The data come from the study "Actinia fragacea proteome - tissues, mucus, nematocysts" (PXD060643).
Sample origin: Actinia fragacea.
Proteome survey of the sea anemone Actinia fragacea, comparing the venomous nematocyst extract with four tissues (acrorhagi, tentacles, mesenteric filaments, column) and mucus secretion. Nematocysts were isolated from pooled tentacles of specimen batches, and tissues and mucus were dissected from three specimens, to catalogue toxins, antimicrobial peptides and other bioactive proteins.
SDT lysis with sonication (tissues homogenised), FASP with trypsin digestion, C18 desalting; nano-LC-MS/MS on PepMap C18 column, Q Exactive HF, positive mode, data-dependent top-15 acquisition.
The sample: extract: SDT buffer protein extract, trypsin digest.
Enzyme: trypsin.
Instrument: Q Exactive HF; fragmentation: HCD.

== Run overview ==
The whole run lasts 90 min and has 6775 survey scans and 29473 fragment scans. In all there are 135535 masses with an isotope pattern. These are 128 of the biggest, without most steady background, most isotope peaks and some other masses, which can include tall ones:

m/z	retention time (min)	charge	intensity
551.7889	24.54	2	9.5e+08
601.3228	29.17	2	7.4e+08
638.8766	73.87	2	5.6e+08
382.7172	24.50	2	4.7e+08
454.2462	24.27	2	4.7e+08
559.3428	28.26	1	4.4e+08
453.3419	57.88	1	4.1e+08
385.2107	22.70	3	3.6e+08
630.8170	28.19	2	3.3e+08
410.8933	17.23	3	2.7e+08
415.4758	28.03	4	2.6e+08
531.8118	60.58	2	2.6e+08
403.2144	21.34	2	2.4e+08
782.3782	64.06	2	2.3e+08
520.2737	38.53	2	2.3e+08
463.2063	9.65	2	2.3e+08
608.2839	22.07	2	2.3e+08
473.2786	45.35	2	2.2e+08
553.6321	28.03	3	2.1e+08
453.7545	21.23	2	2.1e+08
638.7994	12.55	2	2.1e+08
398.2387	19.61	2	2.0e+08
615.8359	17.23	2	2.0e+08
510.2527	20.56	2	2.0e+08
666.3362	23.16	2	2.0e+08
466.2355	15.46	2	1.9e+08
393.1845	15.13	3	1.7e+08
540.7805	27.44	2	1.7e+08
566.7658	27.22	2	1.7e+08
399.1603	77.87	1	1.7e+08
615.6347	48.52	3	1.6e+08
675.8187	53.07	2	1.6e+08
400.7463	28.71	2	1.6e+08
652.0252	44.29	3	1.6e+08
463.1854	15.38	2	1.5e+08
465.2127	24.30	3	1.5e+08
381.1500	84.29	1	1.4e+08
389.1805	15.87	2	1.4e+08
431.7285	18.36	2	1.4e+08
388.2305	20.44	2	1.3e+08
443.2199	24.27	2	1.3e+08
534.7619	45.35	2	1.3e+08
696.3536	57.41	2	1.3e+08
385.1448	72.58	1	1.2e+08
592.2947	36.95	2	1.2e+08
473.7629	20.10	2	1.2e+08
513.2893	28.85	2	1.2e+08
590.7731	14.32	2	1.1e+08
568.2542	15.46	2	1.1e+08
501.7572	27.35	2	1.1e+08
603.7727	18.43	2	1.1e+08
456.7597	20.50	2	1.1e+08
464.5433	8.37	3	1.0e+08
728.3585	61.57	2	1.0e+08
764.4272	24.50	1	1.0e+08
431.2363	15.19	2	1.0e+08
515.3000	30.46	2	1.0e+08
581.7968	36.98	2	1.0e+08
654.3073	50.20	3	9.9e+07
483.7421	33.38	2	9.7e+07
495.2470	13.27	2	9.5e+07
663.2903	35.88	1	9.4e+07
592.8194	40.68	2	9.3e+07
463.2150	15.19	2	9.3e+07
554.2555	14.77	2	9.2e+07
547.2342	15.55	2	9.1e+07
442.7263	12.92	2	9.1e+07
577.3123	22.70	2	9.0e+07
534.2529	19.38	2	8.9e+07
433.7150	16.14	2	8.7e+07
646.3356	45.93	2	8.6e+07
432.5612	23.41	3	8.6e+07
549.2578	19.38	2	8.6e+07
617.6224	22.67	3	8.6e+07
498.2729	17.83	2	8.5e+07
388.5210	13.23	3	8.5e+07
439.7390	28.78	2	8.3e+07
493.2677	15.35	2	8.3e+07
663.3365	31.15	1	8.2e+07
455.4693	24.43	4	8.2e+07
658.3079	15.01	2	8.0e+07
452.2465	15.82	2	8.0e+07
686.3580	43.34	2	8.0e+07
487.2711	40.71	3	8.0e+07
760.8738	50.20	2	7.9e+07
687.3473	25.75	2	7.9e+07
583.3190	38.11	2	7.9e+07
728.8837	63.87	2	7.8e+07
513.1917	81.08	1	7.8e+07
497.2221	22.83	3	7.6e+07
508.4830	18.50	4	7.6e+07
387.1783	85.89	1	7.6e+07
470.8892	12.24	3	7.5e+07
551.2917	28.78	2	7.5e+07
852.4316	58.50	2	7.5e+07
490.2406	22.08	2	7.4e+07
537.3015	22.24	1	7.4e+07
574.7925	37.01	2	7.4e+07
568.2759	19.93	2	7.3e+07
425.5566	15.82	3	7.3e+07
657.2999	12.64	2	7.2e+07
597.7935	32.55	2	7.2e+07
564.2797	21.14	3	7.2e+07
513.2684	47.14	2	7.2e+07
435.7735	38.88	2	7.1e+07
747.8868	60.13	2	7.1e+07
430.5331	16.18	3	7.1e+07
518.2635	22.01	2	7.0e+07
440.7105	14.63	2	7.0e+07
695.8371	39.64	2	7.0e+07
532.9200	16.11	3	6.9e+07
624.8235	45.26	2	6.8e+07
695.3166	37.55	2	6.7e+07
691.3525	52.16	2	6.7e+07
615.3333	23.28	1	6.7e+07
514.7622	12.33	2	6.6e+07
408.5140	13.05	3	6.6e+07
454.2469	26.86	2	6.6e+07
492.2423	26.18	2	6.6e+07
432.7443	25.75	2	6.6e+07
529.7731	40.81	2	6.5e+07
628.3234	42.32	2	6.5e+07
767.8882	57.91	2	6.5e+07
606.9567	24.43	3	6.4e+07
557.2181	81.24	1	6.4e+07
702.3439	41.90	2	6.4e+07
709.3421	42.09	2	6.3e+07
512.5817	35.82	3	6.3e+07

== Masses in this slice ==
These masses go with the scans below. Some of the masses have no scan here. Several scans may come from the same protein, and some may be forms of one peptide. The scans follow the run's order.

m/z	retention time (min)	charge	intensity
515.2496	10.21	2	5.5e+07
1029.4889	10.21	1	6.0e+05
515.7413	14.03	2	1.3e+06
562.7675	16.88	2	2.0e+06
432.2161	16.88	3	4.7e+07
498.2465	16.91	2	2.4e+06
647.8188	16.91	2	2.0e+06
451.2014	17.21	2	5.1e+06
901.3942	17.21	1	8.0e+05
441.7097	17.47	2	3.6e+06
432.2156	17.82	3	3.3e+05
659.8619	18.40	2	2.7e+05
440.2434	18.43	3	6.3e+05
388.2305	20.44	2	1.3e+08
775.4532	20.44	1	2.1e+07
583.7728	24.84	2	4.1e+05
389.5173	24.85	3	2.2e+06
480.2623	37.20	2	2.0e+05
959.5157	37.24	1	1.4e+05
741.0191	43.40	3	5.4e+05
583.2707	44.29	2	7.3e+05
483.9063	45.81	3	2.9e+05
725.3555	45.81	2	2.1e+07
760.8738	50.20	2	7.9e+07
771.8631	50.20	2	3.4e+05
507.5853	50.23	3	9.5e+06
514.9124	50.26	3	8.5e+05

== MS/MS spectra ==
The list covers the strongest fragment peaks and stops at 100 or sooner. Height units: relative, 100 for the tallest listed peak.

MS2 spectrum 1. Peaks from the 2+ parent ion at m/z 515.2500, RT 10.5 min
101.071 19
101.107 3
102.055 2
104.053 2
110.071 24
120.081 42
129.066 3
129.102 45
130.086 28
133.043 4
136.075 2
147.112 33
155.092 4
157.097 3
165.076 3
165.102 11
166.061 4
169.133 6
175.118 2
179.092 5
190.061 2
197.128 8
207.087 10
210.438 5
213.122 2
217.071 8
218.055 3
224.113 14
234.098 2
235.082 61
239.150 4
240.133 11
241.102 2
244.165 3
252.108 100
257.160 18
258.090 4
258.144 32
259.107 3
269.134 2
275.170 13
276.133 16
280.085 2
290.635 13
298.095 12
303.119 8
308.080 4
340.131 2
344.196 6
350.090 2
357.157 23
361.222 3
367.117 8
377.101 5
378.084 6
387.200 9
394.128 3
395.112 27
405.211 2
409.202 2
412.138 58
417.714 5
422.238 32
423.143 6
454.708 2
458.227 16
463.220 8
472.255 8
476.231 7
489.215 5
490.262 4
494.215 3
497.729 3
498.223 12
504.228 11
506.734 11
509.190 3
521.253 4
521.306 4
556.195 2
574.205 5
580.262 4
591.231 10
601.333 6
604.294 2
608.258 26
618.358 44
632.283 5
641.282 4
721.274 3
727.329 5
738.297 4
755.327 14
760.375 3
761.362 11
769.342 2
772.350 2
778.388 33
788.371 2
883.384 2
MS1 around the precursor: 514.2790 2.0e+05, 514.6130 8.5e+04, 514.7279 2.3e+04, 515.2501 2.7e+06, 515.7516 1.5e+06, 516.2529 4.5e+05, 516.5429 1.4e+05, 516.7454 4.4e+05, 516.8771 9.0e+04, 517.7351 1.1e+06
Best hit: NHC(cam)PVFQK [99%]
Matched peaks: [(252.11, "b2"), (235.08, "b2-NH3"), (412.14, "b3"), (129.10, "y1-H2O"), (618.36, "y5"), (120.08, "Imm-F"), (778.39, "y6"), (147.11, "y1"), (422.24, "y3"), (258.14, "y2-NH3"), (130.09, "y1-NH3"), (395.11, "b3-NH3"), (608.26, "b5"), (110.07, "Imm-H"), (357.16, "C(cam)PV internal"), (101.07, "Imm-Q"), (257.16, "y2-H2O"), (276.13, "FQ internal"), (458.23, "y7^2+"), (755.33, "b6"), (224.11, "a2"), (275.17, "y2"), (298.10, "HC(cam) internal"), (506.73, "p-NH3^2+"), (504.23, "C(cam)PVF internal"), (761.36, "y6-NH3"), (591.23, "b5-NH3"), (472.26, "PVFQ internal"), (197.13, "PV internal"), (344.20, "PVF internal"), (169.13, "PV-CO internal"), (601.33, "y5-NH3"), (727.33, "a6"), (521.31, "y4"), (738.30, "b6-NH3"), (580.26, "a5"), (258.09, "C(cam)P internal"), (133.04, "Imm-C(cam)"), (394.13, "b3-H2O"), (101.11, "Imm-K"), (509.19, "b4"), (494.22, "HC(cam)PV internal"), (234.10, "b2-H2O"), (883.38, "b7"), (405.21, "y3-NH3")]

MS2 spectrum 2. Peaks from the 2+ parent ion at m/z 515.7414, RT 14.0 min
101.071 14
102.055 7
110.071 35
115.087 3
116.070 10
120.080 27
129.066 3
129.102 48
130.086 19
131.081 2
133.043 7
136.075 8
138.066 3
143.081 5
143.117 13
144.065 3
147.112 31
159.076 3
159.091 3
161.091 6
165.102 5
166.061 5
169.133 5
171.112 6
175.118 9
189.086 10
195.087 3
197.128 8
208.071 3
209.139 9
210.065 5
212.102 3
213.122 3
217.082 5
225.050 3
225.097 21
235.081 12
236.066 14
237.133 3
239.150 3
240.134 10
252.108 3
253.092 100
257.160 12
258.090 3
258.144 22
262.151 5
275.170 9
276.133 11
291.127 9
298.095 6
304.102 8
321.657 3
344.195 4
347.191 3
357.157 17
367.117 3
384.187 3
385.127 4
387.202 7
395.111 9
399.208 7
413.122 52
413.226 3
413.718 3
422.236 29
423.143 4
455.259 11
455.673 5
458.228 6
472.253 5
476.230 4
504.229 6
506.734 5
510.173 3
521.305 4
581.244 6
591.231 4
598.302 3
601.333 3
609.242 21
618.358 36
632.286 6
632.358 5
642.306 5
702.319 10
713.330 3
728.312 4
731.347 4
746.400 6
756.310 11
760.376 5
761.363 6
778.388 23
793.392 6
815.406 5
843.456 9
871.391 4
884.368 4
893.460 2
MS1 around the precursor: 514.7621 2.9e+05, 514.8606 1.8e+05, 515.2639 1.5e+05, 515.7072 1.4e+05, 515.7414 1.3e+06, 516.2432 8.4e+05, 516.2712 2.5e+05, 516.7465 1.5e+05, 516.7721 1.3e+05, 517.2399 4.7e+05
Compared with scan 1, this peptide measures about 0.98 Da heavier. The peaks in common include scan 1's y1, y2, y3, y4, y5, y6 and y7^2+. Shifted by that mass: that scan's b2 to 253.09, b3 to 413.12, b4 to 510.17, b5 to 609.24, b6 to 756.31.
Best hit: N(deam)HC(cam)PVFQK [99%]
Matched peaks: [(253.09, "b2"), (413.12, "b3"), (129.10, "y1-H2O"), (618.36, "y5"), (110.07, "Imm-H"), (147.11, "y1"), (422.24, "y3"), (120.08, "Imm-F"), (778.39, "y6"), (258.14, "y2-NH3"), (609.24, "b5"), (225.10, "a2"), (130.09, "y1-NH3"), (357.16, "C(cam)PV internal"), (236.07, "b2-NH3"), (101.07, "Imm-Q"), (235.08, "b2-H2O"), (257.16, "y2-H2O"), (756.31, "b6"), (276.13, "FQ internal"), (275.17, "y2"), (395.11, "b3-H2O"), (197.13, "PV internal"), (133.04, "Imm-C(cam)"), (504.23, "C(cam)PVF internal"), (761.36, "y6-NH3"), (298.10, "HC(cam) internal"), (458.23, "y7^2+"), (581.24, "a5"), (169.13, "PV-CO internal"), (506.73, "p-H2O^2+"), (472.25, "PVFQ internal"), (385.13, "a3"), (591.23, "b5-H2O"), (344.20, "PVF internal"), (728.31, "a6"), (521.31, "y4"), (884.37, "b7"), (258.09, "C(cam)P internal"), (601.33, "y5-NH3"), (510.17, "b4")]

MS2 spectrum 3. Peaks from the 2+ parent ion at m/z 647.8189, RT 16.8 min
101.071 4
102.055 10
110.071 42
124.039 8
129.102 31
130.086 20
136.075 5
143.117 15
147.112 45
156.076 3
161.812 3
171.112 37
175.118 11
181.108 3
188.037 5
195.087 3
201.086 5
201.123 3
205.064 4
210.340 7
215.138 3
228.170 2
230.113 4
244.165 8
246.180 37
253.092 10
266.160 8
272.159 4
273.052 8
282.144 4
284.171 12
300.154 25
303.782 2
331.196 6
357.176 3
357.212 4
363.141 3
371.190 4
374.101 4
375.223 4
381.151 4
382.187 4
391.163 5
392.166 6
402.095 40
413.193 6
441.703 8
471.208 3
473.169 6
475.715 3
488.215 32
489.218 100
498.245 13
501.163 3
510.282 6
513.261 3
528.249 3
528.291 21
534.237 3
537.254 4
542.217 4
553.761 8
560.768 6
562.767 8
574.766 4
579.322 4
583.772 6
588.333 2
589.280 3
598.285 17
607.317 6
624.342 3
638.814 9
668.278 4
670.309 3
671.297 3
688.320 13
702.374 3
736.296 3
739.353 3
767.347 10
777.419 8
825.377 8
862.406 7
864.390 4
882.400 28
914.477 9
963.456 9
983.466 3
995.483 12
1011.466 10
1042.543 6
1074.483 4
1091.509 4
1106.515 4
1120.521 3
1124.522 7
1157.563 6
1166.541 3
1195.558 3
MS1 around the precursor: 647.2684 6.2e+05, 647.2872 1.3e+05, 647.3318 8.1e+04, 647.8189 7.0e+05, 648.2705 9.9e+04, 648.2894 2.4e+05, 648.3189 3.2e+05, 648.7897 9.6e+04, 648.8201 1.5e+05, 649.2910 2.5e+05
Best hit: VAELGHC(cam)PFHK [99%]
Matched peaks: [(147.11, "y1"), (110.07, "Imm-H"), (171.11, "b2"), (129.10, "y1-H2O"), (882.40, "y7"), (300.15, "b3"), (528.29, "y4"), (130.09, "y1-NH3"), (598.29, "y10^2+"), (143.12, "a2"), (688.32, "y5"), (498.25, "y8^2+"), (284.17, "y2"), (995.48, "y8"), (102.06, "Imm-E"), (1011.47, "b9"), (767.35, "b7"), (638.81, "p-H2O^2+"), (441.70, "y7^2+"), (553.76, "y9-H2O^2+"), (266.16, "y2-H2O"), (825.38, "y6"), (562.77, "y9^2+"), (1124.52, "y9"), (607.32, "b6"), (510.28, "y4-H2O"), (413.19, "y6^2+"), (201.09, "AE internal"), (282.14, "b3-H2O"), (579.32, "a6"), (1106.52, "y9-H2O"), (542.22, "HC(cam)PF internal"), (371.19, "AELG internal"), (574.77, "b10^2+"), (272.16, "a3"), (382.19, "PFH internal"), (983.47, "a9"), (195.09, "GH internal"), (1195.56, "y10"), (739.35, "a7"), (671.30, "y5-NH3"), (589.28, "y10-H2O^2+")]

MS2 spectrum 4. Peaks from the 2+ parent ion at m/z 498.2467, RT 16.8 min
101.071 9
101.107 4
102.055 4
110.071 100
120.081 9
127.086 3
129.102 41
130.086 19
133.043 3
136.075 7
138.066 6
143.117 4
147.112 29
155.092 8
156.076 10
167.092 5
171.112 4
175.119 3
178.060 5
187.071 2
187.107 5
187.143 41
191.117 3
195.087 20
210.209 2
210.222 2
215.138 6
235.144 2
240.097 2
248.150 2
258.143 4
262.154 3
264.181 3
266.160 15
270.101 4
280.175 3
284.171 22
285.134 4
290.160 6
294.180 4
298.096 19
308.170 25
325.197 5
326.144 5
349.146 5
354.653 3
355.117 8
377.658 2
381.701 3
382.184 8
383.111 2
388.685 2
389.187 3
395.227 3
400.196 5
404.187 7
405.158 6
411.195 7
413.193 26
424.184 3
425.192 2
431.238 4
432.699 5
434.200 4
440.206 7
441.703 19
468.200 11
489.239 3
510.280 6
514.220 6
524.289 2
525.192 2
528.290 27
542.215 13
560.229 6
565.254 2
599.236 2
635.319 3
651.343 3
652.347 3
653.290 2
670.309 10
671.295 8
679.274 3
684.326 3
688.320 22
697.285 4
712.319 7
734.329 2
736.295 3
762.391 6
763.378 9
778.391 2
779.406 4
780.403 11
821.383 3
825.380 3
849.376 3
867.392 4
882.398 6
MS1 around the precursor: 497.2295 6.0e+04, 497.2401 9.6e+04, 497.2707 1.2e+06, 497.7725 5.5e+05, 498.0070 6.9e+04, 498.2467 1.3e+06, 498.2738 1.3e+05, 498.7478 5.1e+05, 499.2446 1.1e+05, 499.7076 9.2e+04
Relative to scan 3, this peptide measures about 299.14 Da lighter. Shared peaks include that scan's y1, y2, y4, y5, y6, y6^2+, y7 and y7^2+. Shifted by that mass, divided by the ion's charge: that scan's b6 to 308.17 (b3 here), b7 to 468.20 (b4 here), b9 to 712.32 (b6 here), b10^2+ to 425.19 (b7^2+ here).
Best hit: LGHC(cam)PFHK [99%]
Matched peaks: [(110.07, "Imm-H"), (129.10, "y1-H2O"), (147.11, "y1"), (528.29, "y4"), (413.19, "y6^2+"), (308.17, "b3"), (688.32, "y5"), (284.17, "y2"), (195.09, "GH internal"), (441.70, "y7^2+"), (298.10, "HC(cam) internal"), (130.09, "y1-NH3"), (266.16, "y2-H2O"), (542.22, "HC(cam)PF internal"), (468.20, "b4"), (120.08, "Imm-F"), (382.18, "PFH internal"), (671.30, "y5-NH3"), (355.12, "GHC(cam) internal"), (440.21, "a4"), (712.32, "b6"), (290.16, "b3-H2O"), (510.28, "y4-H2O"), (882.40, "y7"), (405.16, "C(cam)PF internal"), (167.09, "GH-CO internal"), (143.12, "a2"), (101.11, "Imm-K"), (431.24, "y3"), (171.11, "b2"), (285.13, "FH internal"), (270.10, "HC(cam)-CO internal"), (489.24, "p-H2O^2+"), (821.38, "a7"), (280.18, "a3"), (849.38, "b7"), (684.33, "a6"), (825.38, "y6"), (133.04, "Imm-C(cam)"), (425.19, "b7^2+"), (565.25, "b5")]

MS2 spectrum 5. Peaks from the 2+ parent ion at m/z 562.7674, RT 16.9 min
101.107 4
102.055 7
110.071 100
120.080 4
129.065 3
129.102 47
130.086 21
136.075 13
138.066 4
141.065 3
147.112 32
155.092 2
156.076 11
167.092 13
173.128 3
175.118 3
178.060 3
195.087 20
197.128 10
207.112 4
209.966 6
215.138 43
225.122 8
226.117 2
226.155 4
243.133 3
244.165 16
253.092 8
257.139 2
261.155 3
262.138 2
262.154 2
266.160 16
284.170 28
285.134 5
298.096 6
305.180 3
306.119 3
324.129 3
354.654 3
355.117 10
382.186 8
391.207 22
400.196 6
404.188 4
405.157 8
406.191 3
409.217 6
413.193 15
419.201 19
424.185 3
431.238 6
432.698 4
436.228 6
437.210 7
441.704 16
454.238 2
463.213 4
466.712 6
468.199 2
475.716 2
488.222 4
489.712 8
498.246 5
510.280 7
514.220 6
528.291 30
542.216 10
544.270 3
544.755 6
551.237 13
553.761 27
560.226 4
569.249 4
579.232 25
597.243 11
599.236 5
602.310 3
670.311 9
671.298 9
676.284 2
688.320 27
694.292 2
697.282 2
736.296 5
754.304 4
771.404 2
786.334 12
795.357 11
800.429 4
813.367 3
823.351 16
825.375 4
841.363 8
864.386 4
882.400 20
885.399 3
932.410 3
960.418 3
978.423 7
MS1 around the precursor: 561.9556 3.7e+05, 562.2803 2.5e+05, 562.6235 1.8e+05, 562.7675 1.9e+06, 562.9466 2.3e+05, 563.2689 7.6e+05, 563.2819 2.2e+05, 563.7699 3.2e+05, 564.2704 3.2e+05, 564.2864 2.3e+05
Relative to scan 4, this peptide measures about 129.04 Da heavier. Shared peaks include scan 4's y2, y3, y4, y5, y6, y6^2+, y7 and y7^2+. Shifted by that mass: that scan's b3 to 437.21 (b4 here), b4 to 597.24 (b5 here), b5 to 694.29 (b6 here), b6 to 841.36 (b7 here), b7 to 978.42 (b8 here).
Best hit: ELGHC(cam)PFHK [99%]
Matched peaks: [(110.07, "Imm-H"), (129.10, "y1-H2O"), (215.14, "a2"), (147.11, "y1"), (528.29, "y4"), (284.17, "y2"), (688.32, "y5"), (553.76, "p-H2O^2+"), (579.23, "b5-H2O"), (130.09, "y1-NH3"), (882.40, "y7"), (195.09, "GH internal"), (419.20, "b4-H2O"), (266.16, "y2-H2O"), (441.70, "y7^2+"), (823.35, "b7-H2O"), (413.19, "y6^2+"), (167.09, "GH-CO internal"), (597.24, "b5"), (542.22, "HC(cam)PF internal"), (355.12, "GHC(cam) internal"), (671.30, "y5-NH3"), (225.12, "b2-H2O"), (841.36, "b7"), (489.71, "b8^2+"), (405.16, "C(cam)PF internal"), (382.19, "PFH internal"), (510.28, "y4-H2O"), (978.42, "b8"), (102.06, "a1"), (437.21, "b4"), (298.10, "HC(cam) internal"), (409.22, "a4"), (431.24, "y3"), (498.25, "y8^2+"), (285.13, "FH internal"), (569.25, "a5"), (825.38, "y6"), (120.08, "Imm-F"), (101.11, "Imm-K"), (813.37, "a7"), (960.42, "b8-H2O"), (243.13, "b2"), (257.14, "FH-CO internal"), (676.28, "b6-H2O"), (694.29, "b6"), (468.20, "LGHC(cam) internal")]

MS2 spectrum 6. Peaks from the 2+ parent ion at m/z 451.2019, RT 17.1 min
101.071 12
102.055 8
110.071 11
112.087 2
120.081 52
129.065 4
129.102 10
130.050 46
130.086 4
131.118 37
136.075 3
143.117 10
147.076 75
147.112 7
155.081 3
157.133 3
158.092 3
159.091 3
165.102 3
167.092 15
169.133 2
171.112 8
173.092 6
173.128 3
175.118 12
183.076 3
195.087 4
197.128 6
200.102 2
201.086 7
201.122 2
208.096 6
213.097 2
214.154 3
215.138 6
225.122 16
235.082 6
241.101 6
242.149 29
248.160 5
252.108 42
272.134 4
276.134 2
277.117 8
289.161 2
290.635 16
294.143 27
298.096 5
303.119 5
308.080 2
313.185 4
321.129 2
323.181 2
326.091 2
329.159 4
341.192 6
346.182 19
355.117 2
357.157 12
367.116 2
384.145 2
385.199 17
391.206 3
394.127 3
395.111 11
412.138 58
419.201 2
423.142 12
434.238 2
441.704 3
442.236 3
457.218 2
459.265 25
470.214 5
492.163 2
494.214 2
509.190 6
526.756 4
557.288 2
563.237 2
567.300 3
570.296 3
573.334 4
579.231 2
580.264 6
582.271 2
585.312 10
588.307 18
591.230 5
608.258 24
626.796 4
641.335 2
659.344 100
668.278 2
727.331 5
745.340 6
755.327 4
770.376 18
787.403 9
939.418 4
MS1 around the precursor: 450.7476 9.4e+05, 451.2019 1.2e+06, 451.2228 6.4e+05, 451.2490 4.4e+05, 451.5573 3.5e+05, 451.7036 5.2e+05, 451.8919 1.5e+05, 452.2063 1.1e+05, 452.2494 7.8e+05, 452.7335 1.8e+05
Against scan 1, the neutral mass is about 128.10 Da lighter. Shared peaks include scan 1's b2, b3, b4, b5 and b6. Moved by the same mass: scan 1's y2 to 147.08 (y1 here), y3 to 294.14 (y2 here).
Best hit: NHC(cam)PVFQ [95%]
Matched peaks: [(147.08, "y1"), (412.14, "b3"), (120.08, "Imm-F"), (130.05, "y1-NH3"), (252.11, "b2"), (294.14, "y2"), (608.26, "b5"), (357.16, "C(cam)PV internal"), (101.07, "Imm-Q"), (110.07, "Imm-H"), (395.11, "b3-NH3"), (277.12, "y2-NH3"), (580.26, "a5"), (509.19, "b4"), (235.08, "b2-NH3"), (591.23, "b5-NH3"), (727.33, "a6"), (129.07, "y1-H2O"), (755.33, "b6"), (394.13, "b3-H2O"), (494.21, "HC(cam)PV internal"), (384.15, "a3"), (492.16, "b4-NH3"), (276.13, "y2-H2O")]

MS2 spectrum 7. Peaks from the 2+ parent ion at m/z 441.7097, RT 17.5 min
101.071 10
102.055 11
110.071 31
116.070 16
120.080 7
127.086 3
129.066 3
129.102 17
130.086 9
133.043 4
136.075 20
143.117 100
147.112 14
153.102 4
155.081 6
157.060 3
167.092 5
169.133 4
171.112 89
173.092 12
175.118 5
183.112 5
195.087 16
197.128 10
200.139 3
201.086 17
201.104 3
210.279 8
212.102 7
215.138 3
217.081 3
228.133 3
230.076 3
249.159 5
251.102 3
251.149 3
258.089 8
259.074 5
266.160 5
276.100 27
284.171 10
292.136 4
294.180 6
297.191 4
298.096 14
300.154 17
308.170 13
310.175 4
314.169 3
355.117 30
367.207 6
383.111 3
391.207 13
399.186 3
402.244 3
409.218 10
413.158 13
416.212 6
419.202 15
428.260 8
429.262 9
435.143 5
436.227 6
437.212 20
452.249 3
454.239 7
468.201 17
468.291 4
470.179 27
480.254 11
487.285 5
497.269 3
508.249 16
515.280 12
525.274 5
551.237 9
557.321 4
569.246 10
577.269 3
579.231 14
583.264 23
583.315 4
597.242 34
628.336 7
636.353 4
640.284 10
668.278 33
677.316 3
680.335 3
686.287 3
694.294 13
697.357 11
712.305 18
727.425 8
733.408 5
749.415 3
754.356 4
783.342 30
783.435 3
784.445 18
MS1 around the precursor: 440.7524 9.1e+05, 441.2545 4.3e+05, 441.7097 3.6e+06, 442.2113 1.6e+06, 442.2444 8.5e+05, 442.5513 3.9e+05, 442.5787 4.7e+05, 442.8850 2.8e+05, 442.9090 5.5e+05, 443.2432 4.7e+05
Compared with scan 3, the neutral mass is about 412.22 Da lighter. Shared peaks include that scan's b2 and b3. Moved by the same mass: scan 3's y4 to 116.07 (y1 here), y5 to 276.10 (y2 here), y6 to 413.16 (y3 here), y7 to 470.18 (y4 here), y8 to 583.26 (y5 here).
Best hit: VAELGHC(cam)P [99%]
Matched peaks: [(143.12, "a2"), (171.11, "b2"), (110.07, "Imm-H"), (783.34, "y7"), (355.12, "GHC(cam) internal"), (470.18, "y4"), (276.10, "y2"), (583.26, "y5"), (437.21, "ELGH internal"), (712.31, "y6"), (468.20, "LGHC(cam) internal"), (300.15, "b3"), (116.07, "y1"), (694.29, "y6-H2O"), (413.16, "y3"), (308.17, "LGH internal"), (102.06, "Imm-E"), (258.09, "y2-H2O"), (153.10, "b2-H2O"), (133.04, "Imm-C(cam)"), (292.14, "y5^2+"), (452.25, "b5-H2O"), (314.17, "AEL internal")]

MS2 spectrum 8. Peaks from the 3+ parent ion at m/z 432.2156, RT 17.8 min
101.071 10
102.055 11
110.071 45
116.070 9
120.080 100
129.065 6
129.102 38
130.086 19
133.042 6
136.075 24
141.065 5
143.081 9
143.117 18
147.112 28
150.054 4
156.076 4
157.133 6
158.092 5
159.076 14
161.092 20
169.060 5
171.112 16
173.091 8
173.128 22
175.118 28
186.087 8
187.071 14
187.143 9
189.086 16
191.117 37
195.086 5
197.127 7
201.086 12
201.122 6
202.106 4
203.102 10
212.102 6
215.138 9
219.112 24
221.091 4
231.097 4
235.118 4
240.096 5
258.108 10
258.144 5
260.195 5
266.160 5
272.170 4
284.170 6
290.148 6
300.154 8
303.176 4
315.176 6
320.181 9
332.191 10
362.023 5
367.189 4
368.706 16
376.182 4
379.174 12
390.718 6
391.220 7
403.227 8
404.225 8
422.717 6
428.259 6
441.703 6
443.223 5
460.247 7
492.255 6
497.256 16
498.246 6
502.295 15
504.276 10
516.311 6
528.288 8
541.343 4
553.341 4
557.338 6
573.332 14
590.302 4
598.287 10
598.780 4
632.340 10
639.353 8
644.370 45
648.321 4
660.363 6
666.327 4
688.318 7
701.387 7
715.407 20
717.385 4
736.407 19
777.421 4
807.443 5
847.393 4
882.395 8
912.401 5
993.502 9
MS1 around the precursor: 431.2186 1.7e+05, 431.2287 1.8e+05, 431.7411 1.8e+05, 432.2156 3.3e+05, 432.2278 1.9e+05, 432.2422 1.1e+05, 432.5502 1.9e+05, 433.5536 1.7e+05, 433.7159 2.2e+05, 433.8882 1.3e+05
Same neutral mass as scan 3, at another charge. Recurring here: scan 3's y1, y2, y4, y5, y7, y7^2+, y8^2+ and y10^2+.
Best hit: VAELGHC(cam)PFHK [99%]
Matched peaks: [(120.08, "Imm-F"), (110.07, "Imm-H"), (129.10, "y1-H2O"), (147.11, "y1"), (130.09, "y1-NH3"), (143.12, "a2"), (171.11, "b2"), (102.06, "Imm-E"), (598.29, "y10^2+"), (300.15, "b3"), (882.40, "y7"), (528.29, "y4"), (688.32, "y5"), (441.70, "y7^2+"), (498.25, "y8^2+"), (133.04, "Imm-C(cam)"), (284.17, "y2"), (266.16, "y2-H2O")]

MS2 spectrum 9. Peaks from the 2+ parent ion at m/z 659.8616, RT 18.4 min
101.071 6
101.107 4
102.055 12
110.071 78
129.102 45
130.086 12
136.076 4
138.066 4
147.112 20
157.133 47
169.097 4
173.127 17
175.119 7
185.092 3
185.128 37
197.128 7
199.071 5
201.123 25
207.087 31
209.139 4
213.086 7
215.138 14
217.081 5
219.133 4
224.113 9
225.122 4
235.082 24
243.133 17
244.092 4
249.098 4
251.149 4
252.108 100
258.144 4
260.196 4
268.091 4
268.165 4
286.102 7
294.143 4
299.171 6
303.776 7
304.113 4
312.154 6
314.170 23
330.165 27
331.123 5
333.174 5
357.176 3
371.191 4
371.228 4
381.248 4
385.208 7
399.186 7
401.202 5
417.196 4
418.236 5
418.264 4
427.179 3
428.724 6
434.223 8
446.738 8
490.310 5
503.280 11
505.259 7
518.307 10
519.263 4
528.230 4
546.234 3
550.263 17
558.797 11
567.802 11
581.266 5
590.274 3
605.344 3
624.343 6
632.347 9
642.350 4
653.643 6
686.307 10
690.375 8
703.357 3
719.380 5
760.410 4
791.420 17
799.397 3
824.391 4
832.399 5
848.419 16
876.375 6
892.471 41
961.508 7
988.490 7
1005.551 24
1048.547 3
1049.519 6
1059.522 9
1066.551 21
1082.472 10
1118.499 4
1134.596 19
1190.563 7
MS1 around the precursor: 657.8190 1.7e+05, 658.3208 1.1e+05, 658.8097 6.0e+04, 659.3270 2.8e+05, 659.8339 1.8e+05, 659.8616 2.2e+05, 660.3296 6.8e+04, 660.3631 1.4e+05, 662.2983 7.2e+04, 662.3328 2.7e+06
Best hit: ALELTTK(cam)ATGEK [90%]
Matched peaks: [(157.13, "a2"), (129.10, "y1-H2O"), (892.47, "y8"), (185.13, "b2"), (1005.55, "y9"), (314.17, "b3"), (147.11, "y1"), (1134.60, "y10"), (791.42, "y7"), (130.09, "y1-NH3"), (102.06, "Imm-E"), (558.80, "y10-H2O^2+"), (503.28, "y9^2+"), (567.80, "y10^2+"), (690.38, "y6"), (446.74, "y8^2+"), (434.22, "y4"), (505.26, "y5"), (624.34, "y11^2+"), (333.17, "y3"), (417.20, "y4-NH3"), (258.14, "y2-H2O"), (101.11, "Imm-K")]

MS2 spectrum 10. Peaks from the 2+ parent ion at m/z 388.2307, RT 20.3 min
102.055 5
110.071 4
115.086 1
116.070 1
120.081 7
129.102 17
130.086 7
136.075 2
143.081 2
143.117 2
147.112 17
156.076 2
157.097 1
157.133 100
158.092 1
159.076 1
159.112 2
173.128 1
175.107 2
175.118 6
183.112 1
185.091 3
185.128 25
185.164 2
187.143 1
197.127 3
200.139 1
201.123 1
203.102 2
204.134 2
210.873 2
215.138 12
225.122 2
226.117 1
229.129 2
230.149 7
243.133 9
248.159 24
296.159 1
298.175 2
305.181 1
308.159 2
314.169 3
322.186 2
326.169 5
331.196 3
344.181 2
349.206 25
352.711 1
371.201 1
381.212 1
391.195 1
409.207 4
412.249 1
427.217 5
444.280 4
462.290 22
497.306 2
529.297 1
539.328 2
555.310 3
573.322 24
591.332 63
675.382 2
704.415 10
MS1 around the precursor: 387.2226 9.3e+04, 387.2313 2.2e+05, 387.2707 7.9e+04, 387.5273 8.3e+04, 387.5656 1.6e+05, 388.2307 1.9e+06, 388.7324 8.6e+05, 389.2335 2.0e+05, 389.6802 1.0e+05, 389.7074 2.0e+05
Relative to scan 9, this peptide measures about 543.26 Da lighter. The peaks in common include that scan's b2, b3 and y1. Shifted by that mass, divided by the ion's charge: that scan's y7 to 248.16 (y2 here), y8 to 349.21 (y3 here), y9 to 462.29 (y4 here), y10 to 591.33 (y5 here), y11^2+ to 352.71 (y6^2+ here).
Best hit: ALELTTK [99%]
Matched peaks: [(157.13, "a2"), (591.33, "y5"), (185.13, "b2"), (349.21, "y3"), (248.16, "y2"), (573.32, "y5-H2O"), (462.29, "y4"), (129.10, "y1-H2O"), (147.11, "y1"), (215.14, "LT internal"), (704.42, "y6"), (243.13, "LE internal"), (130.09, "y1-NH3"), (230.15, "y2-H2O"), (102.06, "Imm-E"), (326.17, "ELT-H2O internal"), (444.28, "y4-H2O"), (314.17, "b3"), (185.09, "TT-H2O internal"), (331.20, "y3-H2O"), (197.13, "LT-H2O internal"), (344.18, "ELT internal"), (175.11, "TT-CO internal"), (203.10, "TT internal"), (225.12, "LE-H2O internal"), (296.16, "b3-H2O"), (352.71, "y6^2+"), (187.14, "LT-CO internal")]

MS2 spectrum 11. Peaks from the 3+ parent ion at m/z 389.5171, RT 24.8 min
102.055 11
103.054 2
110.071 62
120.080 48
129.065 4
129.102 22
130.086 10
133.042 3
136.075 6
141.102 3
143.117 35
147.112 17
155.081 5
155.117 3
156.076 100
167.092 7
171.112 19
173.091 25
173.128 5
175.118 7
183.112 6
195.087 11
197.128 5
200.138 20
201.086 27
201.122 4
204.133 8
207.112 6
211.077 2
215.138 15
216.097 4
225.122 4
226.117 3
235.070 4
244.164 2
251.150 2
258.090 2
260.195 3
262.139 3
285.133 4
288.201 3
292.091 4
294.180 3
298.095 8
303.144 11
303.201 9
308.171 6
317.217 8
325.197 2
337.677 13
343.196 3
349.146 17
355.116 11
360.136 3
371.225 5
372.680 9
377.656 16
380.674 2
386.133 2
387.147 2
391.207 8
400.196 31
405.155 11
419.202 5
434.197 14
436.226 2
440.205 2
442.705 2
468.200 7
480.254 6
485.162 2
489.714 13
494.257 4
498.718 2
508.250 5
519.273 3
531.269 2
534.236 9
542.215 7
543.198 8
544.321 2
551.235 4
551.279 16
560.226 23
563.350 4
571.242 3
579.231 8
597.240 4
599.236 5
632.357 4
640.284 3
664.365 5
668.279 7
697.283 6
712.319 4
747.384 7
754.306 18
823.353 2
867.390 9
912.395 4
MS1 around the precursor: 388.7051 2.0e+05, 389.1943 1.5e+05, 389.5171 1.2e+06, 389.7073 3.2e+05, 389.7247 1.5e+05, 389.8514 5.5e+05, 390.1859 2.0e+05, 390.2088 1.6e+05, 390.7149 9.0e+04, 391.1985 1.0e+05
Compared with scan 3, this peptide measures about 128.09 Da lighter. Shared peaks include scan 3's b2. Moved by the same mass, divided by the ion's charge: that scan's y2 to 156.08 (y1 here), y4 to 400.20 (y3 here), y5 to 560.23 (y4 here), y6 to 697.28 (y5 here), y6^2+ to 349.15 (y5^2+ here).
Best hit: VAELGHC(cam)PFH [99%]
Matched peaks: [(156.08, "y1"), (110.07, "Imm-H"), (120.08, "Imm-F"), (143.12, "a2"), (400.20, "y3"), (201.09, "AE internal"), (173.09, "AE-CO internal"), (560.23, "y4"), (171.11, "b2"), (754.31, "y6"), (349.15, "y5^2+"), (377.66, "y6^2+"), (434.20, "y7^2+"), (489.71, "y8-H2O^2+"), (355.12, "GHC(cam) internal"), (303.14, "y2"), (102.06, "Imm-E"), (195.09, "GH internal"), (405.16, "C(cam)PF internal"), (534.24, "y9^2+"), (867.39, "y7"), (298.10, "HC(cam) internal"), (542.22, "y4-H2O"), (167.09, "GH-CO internal"), (468.20, "LGHC(cam) internal"), (697.28, "y5"), (308.17, "LGH internal"), (285.13, "y2-H2O"), (133.04, "Imm-C(cam)"), (498.72, "y8^2+"), (258.09, "C(cam)P internal")]

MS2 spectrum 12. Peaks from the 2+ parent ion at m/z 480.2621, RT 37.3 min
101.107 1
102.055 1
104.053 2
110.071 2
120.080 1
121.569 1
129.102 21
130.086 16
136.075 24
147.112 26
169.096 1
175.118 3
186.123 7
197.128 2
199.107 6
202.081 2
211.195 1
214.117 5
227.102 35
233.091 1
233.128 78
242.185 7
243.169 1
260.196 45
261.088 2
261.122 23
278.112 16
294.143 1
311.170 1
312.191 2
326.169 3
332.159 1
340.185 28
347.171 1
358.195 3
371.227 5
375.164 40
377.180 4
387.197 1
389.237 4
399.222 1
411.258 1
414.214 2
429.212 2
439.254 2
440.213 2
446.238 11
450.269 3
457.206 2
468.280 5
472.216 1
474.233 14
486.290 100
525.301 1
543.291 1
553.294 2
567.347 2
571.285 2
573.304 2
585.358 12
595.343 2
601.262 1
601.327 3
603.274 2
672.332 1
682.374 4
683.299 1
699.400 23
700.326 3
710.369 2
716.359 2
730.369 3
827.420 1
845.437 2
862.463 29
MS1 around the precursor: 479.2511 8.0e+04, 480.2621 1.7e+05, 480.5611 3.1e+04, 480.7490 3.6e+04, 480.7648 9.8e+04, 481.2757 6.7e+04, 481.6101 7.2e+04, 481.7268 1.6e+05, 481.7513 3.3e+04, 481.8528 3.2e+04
Best hit: PYNVPELK [99%]
Matched peaks: [(486.29, "y4"), (233.13, "a2"), (260.20, "y2"), (375.16, "b3"), (227.10, "PE internal"), (862.46, "y7"), (340.19, "PEL internal"), (147.11, "y1"), (136.08, "Imm-Y"), (699.40, "y6"), (261.12, "b2"), (129.10, "y1-H2O"), (130.09, "y1-NH3"), (278.11, "YN internal"), (474.23, "b4"), (585.36, "y5"), (446.24, "a4"), (186.12, "NV-CO internal"), (242.19, "y2-H2O"), (199.11, "PE-CO internal"), (214.12, "NV internal"), (371.23, "y3-H2O"), (468.28, "y4-H2O"), (377.18, "YNV internal"), (682.37, "y6-NH3"), (389.24, "y3"), (326.17, "VPE internal"), (700.33, "b6"), (457.21, "b4-NH3"), (440.21, "NVPE internal"), (197.13, "VP internal"), (439.25, "VPEL internal"), (845.44, "y7-NH3"), (567.35, "y5-H2O"), (571.29, "b5"), (543.29, "a5"), (683.30, "b6-NH3"), (672.33, "a6"), (102.06, "Imm-E"), (311.17, "NVP internal"), (101.11, "Imm-K"), (243.17, "y2-NH3"), (347.17, "a3")]

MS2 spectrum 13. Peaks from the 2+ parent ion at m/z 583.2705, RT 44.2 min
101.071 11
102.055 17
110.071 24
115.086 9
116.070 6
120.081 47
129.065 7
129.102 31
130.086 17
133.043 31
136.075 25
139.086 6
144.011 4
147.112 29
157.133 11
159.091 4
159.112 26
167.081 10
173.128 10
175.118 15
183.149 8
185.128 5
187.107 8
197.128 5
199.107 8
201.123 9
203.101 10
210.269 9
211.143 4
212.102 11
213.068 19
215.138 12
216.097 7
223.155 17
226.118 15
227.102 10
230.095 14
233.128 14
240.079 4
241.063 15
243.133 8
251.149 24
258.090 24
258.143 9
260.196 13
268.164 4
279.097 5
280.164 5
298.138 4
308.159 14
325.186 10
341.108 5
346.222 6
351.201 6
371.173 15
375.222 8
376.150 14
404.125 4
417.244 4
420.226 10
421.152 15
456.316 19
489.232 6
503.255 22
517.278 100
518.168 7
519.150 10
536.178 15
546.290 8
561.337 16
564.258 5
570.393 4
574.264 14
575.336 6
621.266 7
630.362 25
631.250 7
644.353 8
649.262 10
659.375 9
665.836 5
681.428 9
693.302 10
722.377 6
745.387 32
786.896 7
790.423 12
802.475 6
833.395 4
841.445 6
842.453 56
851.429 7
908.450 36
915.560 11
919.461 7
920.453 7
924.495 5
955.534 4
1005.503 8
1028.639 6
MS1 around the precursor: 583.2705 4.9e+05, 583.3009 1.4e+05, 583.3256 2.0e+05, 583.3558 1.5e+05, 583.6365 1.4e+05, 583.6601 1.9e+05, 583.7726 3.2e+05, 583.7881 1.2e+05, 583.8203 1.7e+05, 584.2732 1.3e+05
Best hit: C(cam)PYDIPC(cam)LK [99%]
Matched peaks: [(517.28, "y4"), (908.45, "y7"), (745.39, "y6"), (129.10, "y1-H2O"), (133.04, "a1"), (147.11, "y1"), (630.36, "y5"), (136.08, "Imm-Y"), (258.09, "b2"), (503.26, "y8^2+"), (130.09, "y1-NH3"), (371.17, "IPC(cam) internal"), (421.15, "b3"), (536.18, "b4"), (376.15, "PYD internal"), (230.10, "a2"), (574.26, "p-H2O^2+"), (260.20, "y2"), (420.23, "y3"), (649.26, "b5"), (1005.50, "y8"), (518.17, "b4-H2O"), (621.27, "a5"), (631.25, "b5-H2O"), (489.23, "PYDI internal"), (240.08, "b2-H2O")]

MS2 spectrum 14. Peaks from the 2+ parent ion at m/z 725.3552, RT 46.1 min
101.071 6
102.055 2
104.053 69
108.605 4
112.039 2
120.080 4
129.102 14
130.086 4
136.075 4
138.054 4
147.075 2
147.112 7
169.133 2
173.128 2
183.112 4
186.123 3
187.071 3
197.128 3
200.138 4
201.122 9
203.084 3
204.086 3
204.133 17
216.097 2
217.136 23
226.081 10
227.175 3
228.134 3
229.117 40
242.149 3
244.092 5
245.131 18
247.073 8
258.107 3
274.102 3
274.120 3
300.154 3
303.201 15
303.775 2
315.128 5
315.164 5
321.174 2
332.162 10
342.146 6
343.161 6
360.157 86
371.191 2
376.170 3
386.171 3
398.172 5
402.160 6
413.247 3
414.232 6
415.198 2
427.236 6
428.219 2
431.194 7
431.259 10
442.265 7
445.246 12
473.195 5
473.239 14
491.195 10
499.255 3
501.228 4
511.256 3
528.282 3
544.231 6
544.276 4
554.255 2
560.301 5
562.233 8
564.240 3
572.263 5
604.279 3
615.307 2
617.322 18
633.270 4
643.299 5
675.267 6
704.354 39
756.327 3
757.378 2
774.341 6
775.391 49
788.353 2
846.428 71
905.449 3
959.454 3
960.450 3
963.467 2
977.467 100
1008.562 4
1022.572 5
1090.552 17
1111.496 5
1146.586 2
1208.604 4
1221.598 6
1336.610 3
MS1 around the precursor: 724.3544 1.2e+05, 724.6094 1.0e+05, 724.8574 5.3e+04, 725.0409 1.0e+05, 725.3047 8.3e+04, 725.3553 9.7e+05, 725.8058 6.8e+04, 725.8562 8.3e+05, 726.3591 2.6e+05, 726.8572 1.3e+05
Best hit: LDMIMAASGEQVGK [99%]
Matched peaks: [(977.47, "y10"), (360.16, "b3"), (846.43, "y9"), (104.05, "Imm-M"), (775.39, "y8"), (229.12, "b2"), (704.35, "y7"), (217.14, "MI-CO internal"), (617.32, "y6"), (245.13, "MI internal"), (1090.55, "y11"), (204.13, "y2"), (303.20, "y3"), (473.24, "b4"), (129.10, "y1-H2O"), (445.25, "a4"), (431.26, "y4"), (332.16, "a3"), (491.20, "DMIM internal"), (201.12, "a2"), (247.07, "DM internal"), (147.11, "y1"), (342.15, "b3-H2O"), (414.23, "y4-NH3"), (1221.60, "y12"), (101.07, "Imm-Q"), (402.16, "SGEQ internal"), (315.13, "GEQ internal"), (560.30, "y5"), (200.14, "QV-CO internal"), (130.09, "y1-NH3"), (187.07, "GE internal"), (186.12, "y2-H2O"), (228.13, "QV internal"), (960.45, "y10-NH3"), (959.45, "y10-H2O"), (274.10, "SGE internal"), (604.28, "b5"), (376.17, "MIM internal"), (258.11, "EQ internal"), (1336.61, "y13"), (203.08, "MA internal"), (413.25, "y4-H2O"), (274.12, "MAA internal"), (757.38, "y8-H2O"), (216.10, "ASG internal"), (102.06, "Imm-E")]

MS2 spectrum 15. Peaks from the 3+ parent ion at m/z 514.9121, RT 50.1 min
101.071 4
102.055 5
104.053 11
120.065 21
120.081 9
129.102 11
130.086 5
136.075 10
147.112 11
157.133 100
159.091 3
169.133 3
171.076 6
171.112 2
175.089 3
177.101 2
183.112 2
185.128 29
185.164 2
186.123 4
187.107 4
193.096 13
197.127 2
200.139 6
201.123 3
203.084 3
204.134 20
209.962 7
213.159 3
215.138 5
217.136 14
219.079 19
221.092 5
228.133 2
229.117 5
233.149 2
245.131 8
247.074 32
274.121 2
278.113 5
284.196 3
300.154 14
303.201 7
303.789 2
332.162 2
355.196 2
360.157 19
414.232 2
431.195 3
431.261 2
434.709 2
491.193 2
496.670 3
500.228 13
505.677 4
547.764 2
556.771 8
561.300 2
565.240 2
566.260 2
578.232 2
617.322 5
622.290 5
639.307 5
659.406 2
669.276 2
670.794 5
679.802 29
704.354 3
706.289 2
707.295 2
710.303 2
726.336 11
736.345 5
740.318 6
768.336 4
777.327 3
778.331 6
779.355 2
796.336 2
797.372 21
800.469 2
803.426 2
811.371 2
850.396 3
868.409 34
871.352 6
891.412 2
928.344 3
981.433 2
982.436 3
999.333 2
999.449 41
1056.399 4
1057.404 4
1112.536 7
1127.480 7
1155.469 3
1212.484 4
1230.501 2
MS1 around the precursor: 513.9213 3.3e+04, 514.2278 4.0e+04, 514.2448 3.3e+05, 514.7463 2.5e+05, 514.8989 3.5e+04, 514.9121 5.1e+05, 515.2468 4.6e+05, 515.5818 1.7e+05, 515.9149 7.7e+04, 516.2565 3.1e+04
Against scan 14, this peptide measures about 93.02 Da heavier. Recurring here: that scan's y1, y2, y3 and y4. Moved by the same mass: that scan's y7 to 797.37 (y8 here), y8 to 868.41 (y9 here).
Best hit: ALDMIMAASGEQVGK and a sodium ion in place of a proton (+21.982 Da), position not fixed by the fragments [90%]
Matched peaks: [(157.13, "a2"), (999.45, "y10"), (868.41, "y9"), (247.07, "DM internal"), (679.80, "y13^2+"), (185.13, "b2"), (797.37, "y8"), (204.13, "y2"), (219.08, "DM-CO internal"), (360.16, "LDM internal"), (300.15, "b3"), (217.14, "MI-CO internal"), (500.23, "y10^2+"), (726.34, "y7"), (129.10, "y1-H2O"), (104.05, "Imm-M"), (147.11, "y1"), (245.13, "MI internal"), (556.77, "y11^2+"), (1112.54, "y11"), (303.20, "y3"), (200.14, "QV-CO internal"), (130.09, "y1-NH3"), (622.29, "y12^2+"), (229.12, "LD internal"), (670.79, "y13-H2O^2+"), (736.35, "y14^2+"), (639.31, "y6"), (101.07, "Imm-Q"), (186.12, "y2-H2O"), (187.11, "y2-NH3"), (431.20, "b4"), (201.12, "LD-CO internal"), (175.09, "MA-CO internal"), (203.08, "MA internal"), (982.44, "y10-H2O isotope"), (850.40, "y9-H2O"), (491.19, "DMIM internal"), (414.23, "y4-NH3"), (228.13, "QV internal"), (981.43, "y10-H2O"), (547.76, "y11-H2O^2+"), (274.12, "MAA internal"), (434.71, "y9^2+"), (779.36, "y8-H2O"), (431.26, "y4")]

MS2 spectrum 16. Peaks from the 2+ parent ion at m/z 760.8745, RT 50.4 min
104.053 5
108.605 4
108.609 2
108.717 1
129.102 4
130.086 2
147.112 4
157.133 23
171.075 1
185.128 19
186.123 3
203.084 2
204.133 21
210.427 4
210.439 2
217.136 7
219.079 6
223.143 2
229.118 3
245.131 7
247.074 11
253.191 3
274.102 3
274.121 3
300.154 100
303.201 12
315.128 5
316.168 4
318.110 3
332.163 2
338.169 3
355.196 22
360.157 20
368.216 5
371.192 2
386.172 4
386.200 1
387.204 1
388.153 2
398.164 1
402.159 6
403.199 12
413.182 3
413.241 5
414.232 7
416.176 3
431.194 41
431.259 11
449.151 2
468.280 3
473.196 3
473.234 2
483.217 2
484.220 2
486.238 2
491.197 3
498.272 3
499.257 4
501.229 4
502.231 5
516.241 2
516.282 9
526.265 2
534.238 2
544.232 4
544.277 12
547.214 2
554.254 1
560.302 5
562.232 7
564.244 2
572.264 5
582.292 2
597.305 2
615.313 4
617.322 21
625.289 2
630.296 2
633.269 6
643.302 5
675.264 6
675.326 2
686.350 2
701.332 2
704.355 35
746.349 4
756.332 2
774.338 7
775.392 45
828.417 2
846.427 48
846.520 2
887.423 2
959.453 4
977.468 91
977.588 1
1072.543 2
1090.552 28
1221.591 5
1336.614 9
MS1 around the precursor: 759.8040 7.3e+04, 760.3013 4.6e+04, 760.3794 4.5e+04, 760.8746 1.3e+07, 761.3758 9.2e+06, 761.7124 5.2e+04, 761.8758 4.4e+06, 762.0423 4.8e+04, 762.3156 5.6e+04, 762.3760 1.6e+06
Relative to scan 15, the neutral mass is about 21.98 Da lighter. The peaks in common include scan 15's b2, b3, b4, y1, y2, y3 and y4. Shifted by that mass: that scan's y6 to 617.32, y7 to 704.36, y8 to 775.39, y9 to 846.43, y10 to 977.47.
Best hit: ALDMIMAASGEQVGK [99%]
Matched peaks: [(300.15, "b3"), (977.47, "y10"), (846.43, "y9"), (775.39, "y8"), (431.19, "b4"), (704.36, "y7"), (1090.55, "y11"), (157.13, "a2"), (204.13, "y2"), (617.32, "y6"), (360.16, "LDM internal"), (185.13, "b2"), (403.20, "a4"), (303.20, "y3"), (544.28, "b5"), (247.07, "DM internal"), (431.26, "y4"), (1336.61, "y13"), (516.28, "a5"), (217.14, "MI-CO internal"), (245.13, "MI internal"), (414.23, "y4-NH3"), (402.16, "SGEQ internal"), (219.08, "DM-CO internal"), (104.05, "Imm-M"), (1221.59, "y12"), (315.13, "GEQ internal"), (560.30, "y5"), (129.10, "y1-H2O"), (147.11, "y1"), (316.17, "IMA internal"), (746.35, "b7"), (959.45, "y10-H2O"), (186.12, "y2-H2O"), (491.20, "DMIM internal"), (274.12, "MAA internal"), (413.18, "b4-H2O"), (274.10, "SGE internal"), (229.12, "LD internal"), (686.35, "y7-H2O"), (828.42, "y9-H2O"), (1072.54, "y11-H2O"), (203.08, "MA internal"), (130.09, "y1-NH3"), (526.27, "b5-H2O"), (387.20, "IMAA internal")]

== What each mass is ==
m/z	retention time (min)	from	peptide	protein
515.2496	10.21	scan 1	NHC(cam)PVFQK	Uncharacterized protein LOC116290938 (A0A6P8HMQ5)
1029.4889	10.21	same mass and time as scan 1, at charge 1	NHC(cam)PVFQK	Uncharacterized protein LOC116290938 (A0A6P8HMQ5)
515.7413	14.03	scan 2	N(deam)HC(cam)PVFQK	Uncharacterized protein LOC116290938 (A0A6P8HMQ5)
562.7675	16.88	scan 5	ELGHC(cam)PFHK	Uncharacterized protein LOC116290938 (A0A6P8HMQ5)
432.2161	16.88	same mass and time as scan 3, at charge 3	VAELGHC(cam)PFHK	Uncharacterized protein LOC116290938 (A0A6P8HMQ5)
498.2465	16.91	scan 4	LGHC(cam)PFHK	Uncharacterized protein LOC116290938 (A0A6P8HMQ5)
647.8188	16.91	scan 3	VAELGHC(cam)PFHK	Uncharacterized protein LOC116290938 (A0A6P8HMQ5)
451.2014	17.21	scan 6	NHC(cam)PVFQ	Uncharacterized protein LOC116290938 (A0A6P8HMQ5)
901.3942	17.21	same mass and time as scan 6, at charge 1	NHC(cam)PVFQ	Uncharacterized protein LOC116290938 (A0A6P8HMQ5)
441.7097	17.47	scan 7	VAELGHC(cam)P	Uncharacterized protein LOC116290938 (A0A6P8HMQ5)
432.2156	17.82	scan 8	VAELGHC(cam)PFHK	Uncharacterized protein LOC116290938 (A0A6P8HMQ5)
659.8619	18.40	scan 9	ALELTTK(cam)ATGEK	Uncharacterized protein LOC116290938 (A0A6P8HMQ5)
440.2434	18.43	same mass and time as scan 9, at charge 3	ALELTTK(cam)ATGEK	Uncharacterized protein LOC116290938 (A0A6P8HMQ5)
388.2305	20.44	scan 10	ALELTTK	Uncharacterized protein LOC116290938 (A0A6P8HMQ5)
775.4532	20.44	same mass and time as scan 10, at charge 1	ALELTTK	Uncharacterized protein LOC116290938 (A0A6P8HMQ5)
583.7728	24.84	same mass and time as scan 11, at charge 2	VAELGHC(cam)PFH	Uncharacterized protein LOC116290938 (A0A6P8HMQ5)
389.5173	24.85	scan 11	VAELGHC(cam)PFH	Uncharacterized protein LOC116290938 (A0A6P8HMQ5)
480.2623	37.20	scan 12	PYNVPELK	Uncharacterized protein LOC116290938 (A0A6P8HMQ5)
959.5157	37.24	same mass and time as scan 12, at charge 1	PYNVPELK	Uncharacterized protein LOC116290938 (A0A6P8HMQ5)
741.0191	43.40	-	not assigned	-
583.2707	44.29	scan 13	C(cam)PYDIPC(cam)LK	Uncharacterized protein LOC116290938 (A0A6P8HMQ5)
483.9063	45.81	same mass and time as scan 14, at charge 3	LDMIMAASGEQVGK	Uncharacterized protein LOC116290938 (A0A6P8HMQ5)
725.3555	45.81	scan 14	LDMIMAASGEQVGK	Uncharacterized protein LOC116290938 (A0A6P8HMQ5)
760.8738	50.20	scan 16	ALDMIMAASGEQVGK	Uncharacterized protein LOC116290938 (A0A6P8HMQ5)
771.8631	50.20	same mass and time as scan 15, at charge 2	ALDMIMAASGEQVGK and a sodium ion in place of a proton (+21.982 Da), position not fixed by the fragments	Uncharacterized protein LOC116290938 (A0A6P8HMQ5)
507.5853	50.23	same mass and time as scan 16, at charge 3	ALDMIMAASGEQVGK	Uncharacterized protein LOC116290938 (A0A6P8HMQ5)
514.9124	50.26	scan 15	ALDMIMAASGEQVGK with a sodium ion in place of a proton (+21.982 Da); the site is not settled	Uncharacterized protein LOC116290938 (A0A6P8HMQ5)

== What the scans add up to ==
- Scans 1, 2, 3, 4, 5, 6, 7, 8, 9, 10, 11, 12, 13, 14, 15 and 16: 13 peptides of Uncharacterized protein LOC116290938 (LOC116290938, A0A6P8HMQ5, Actinia tenebrosa). These scans cover residues 142-149, 193-215, 241-248, 252-260 and 304-318 of its 676 residues.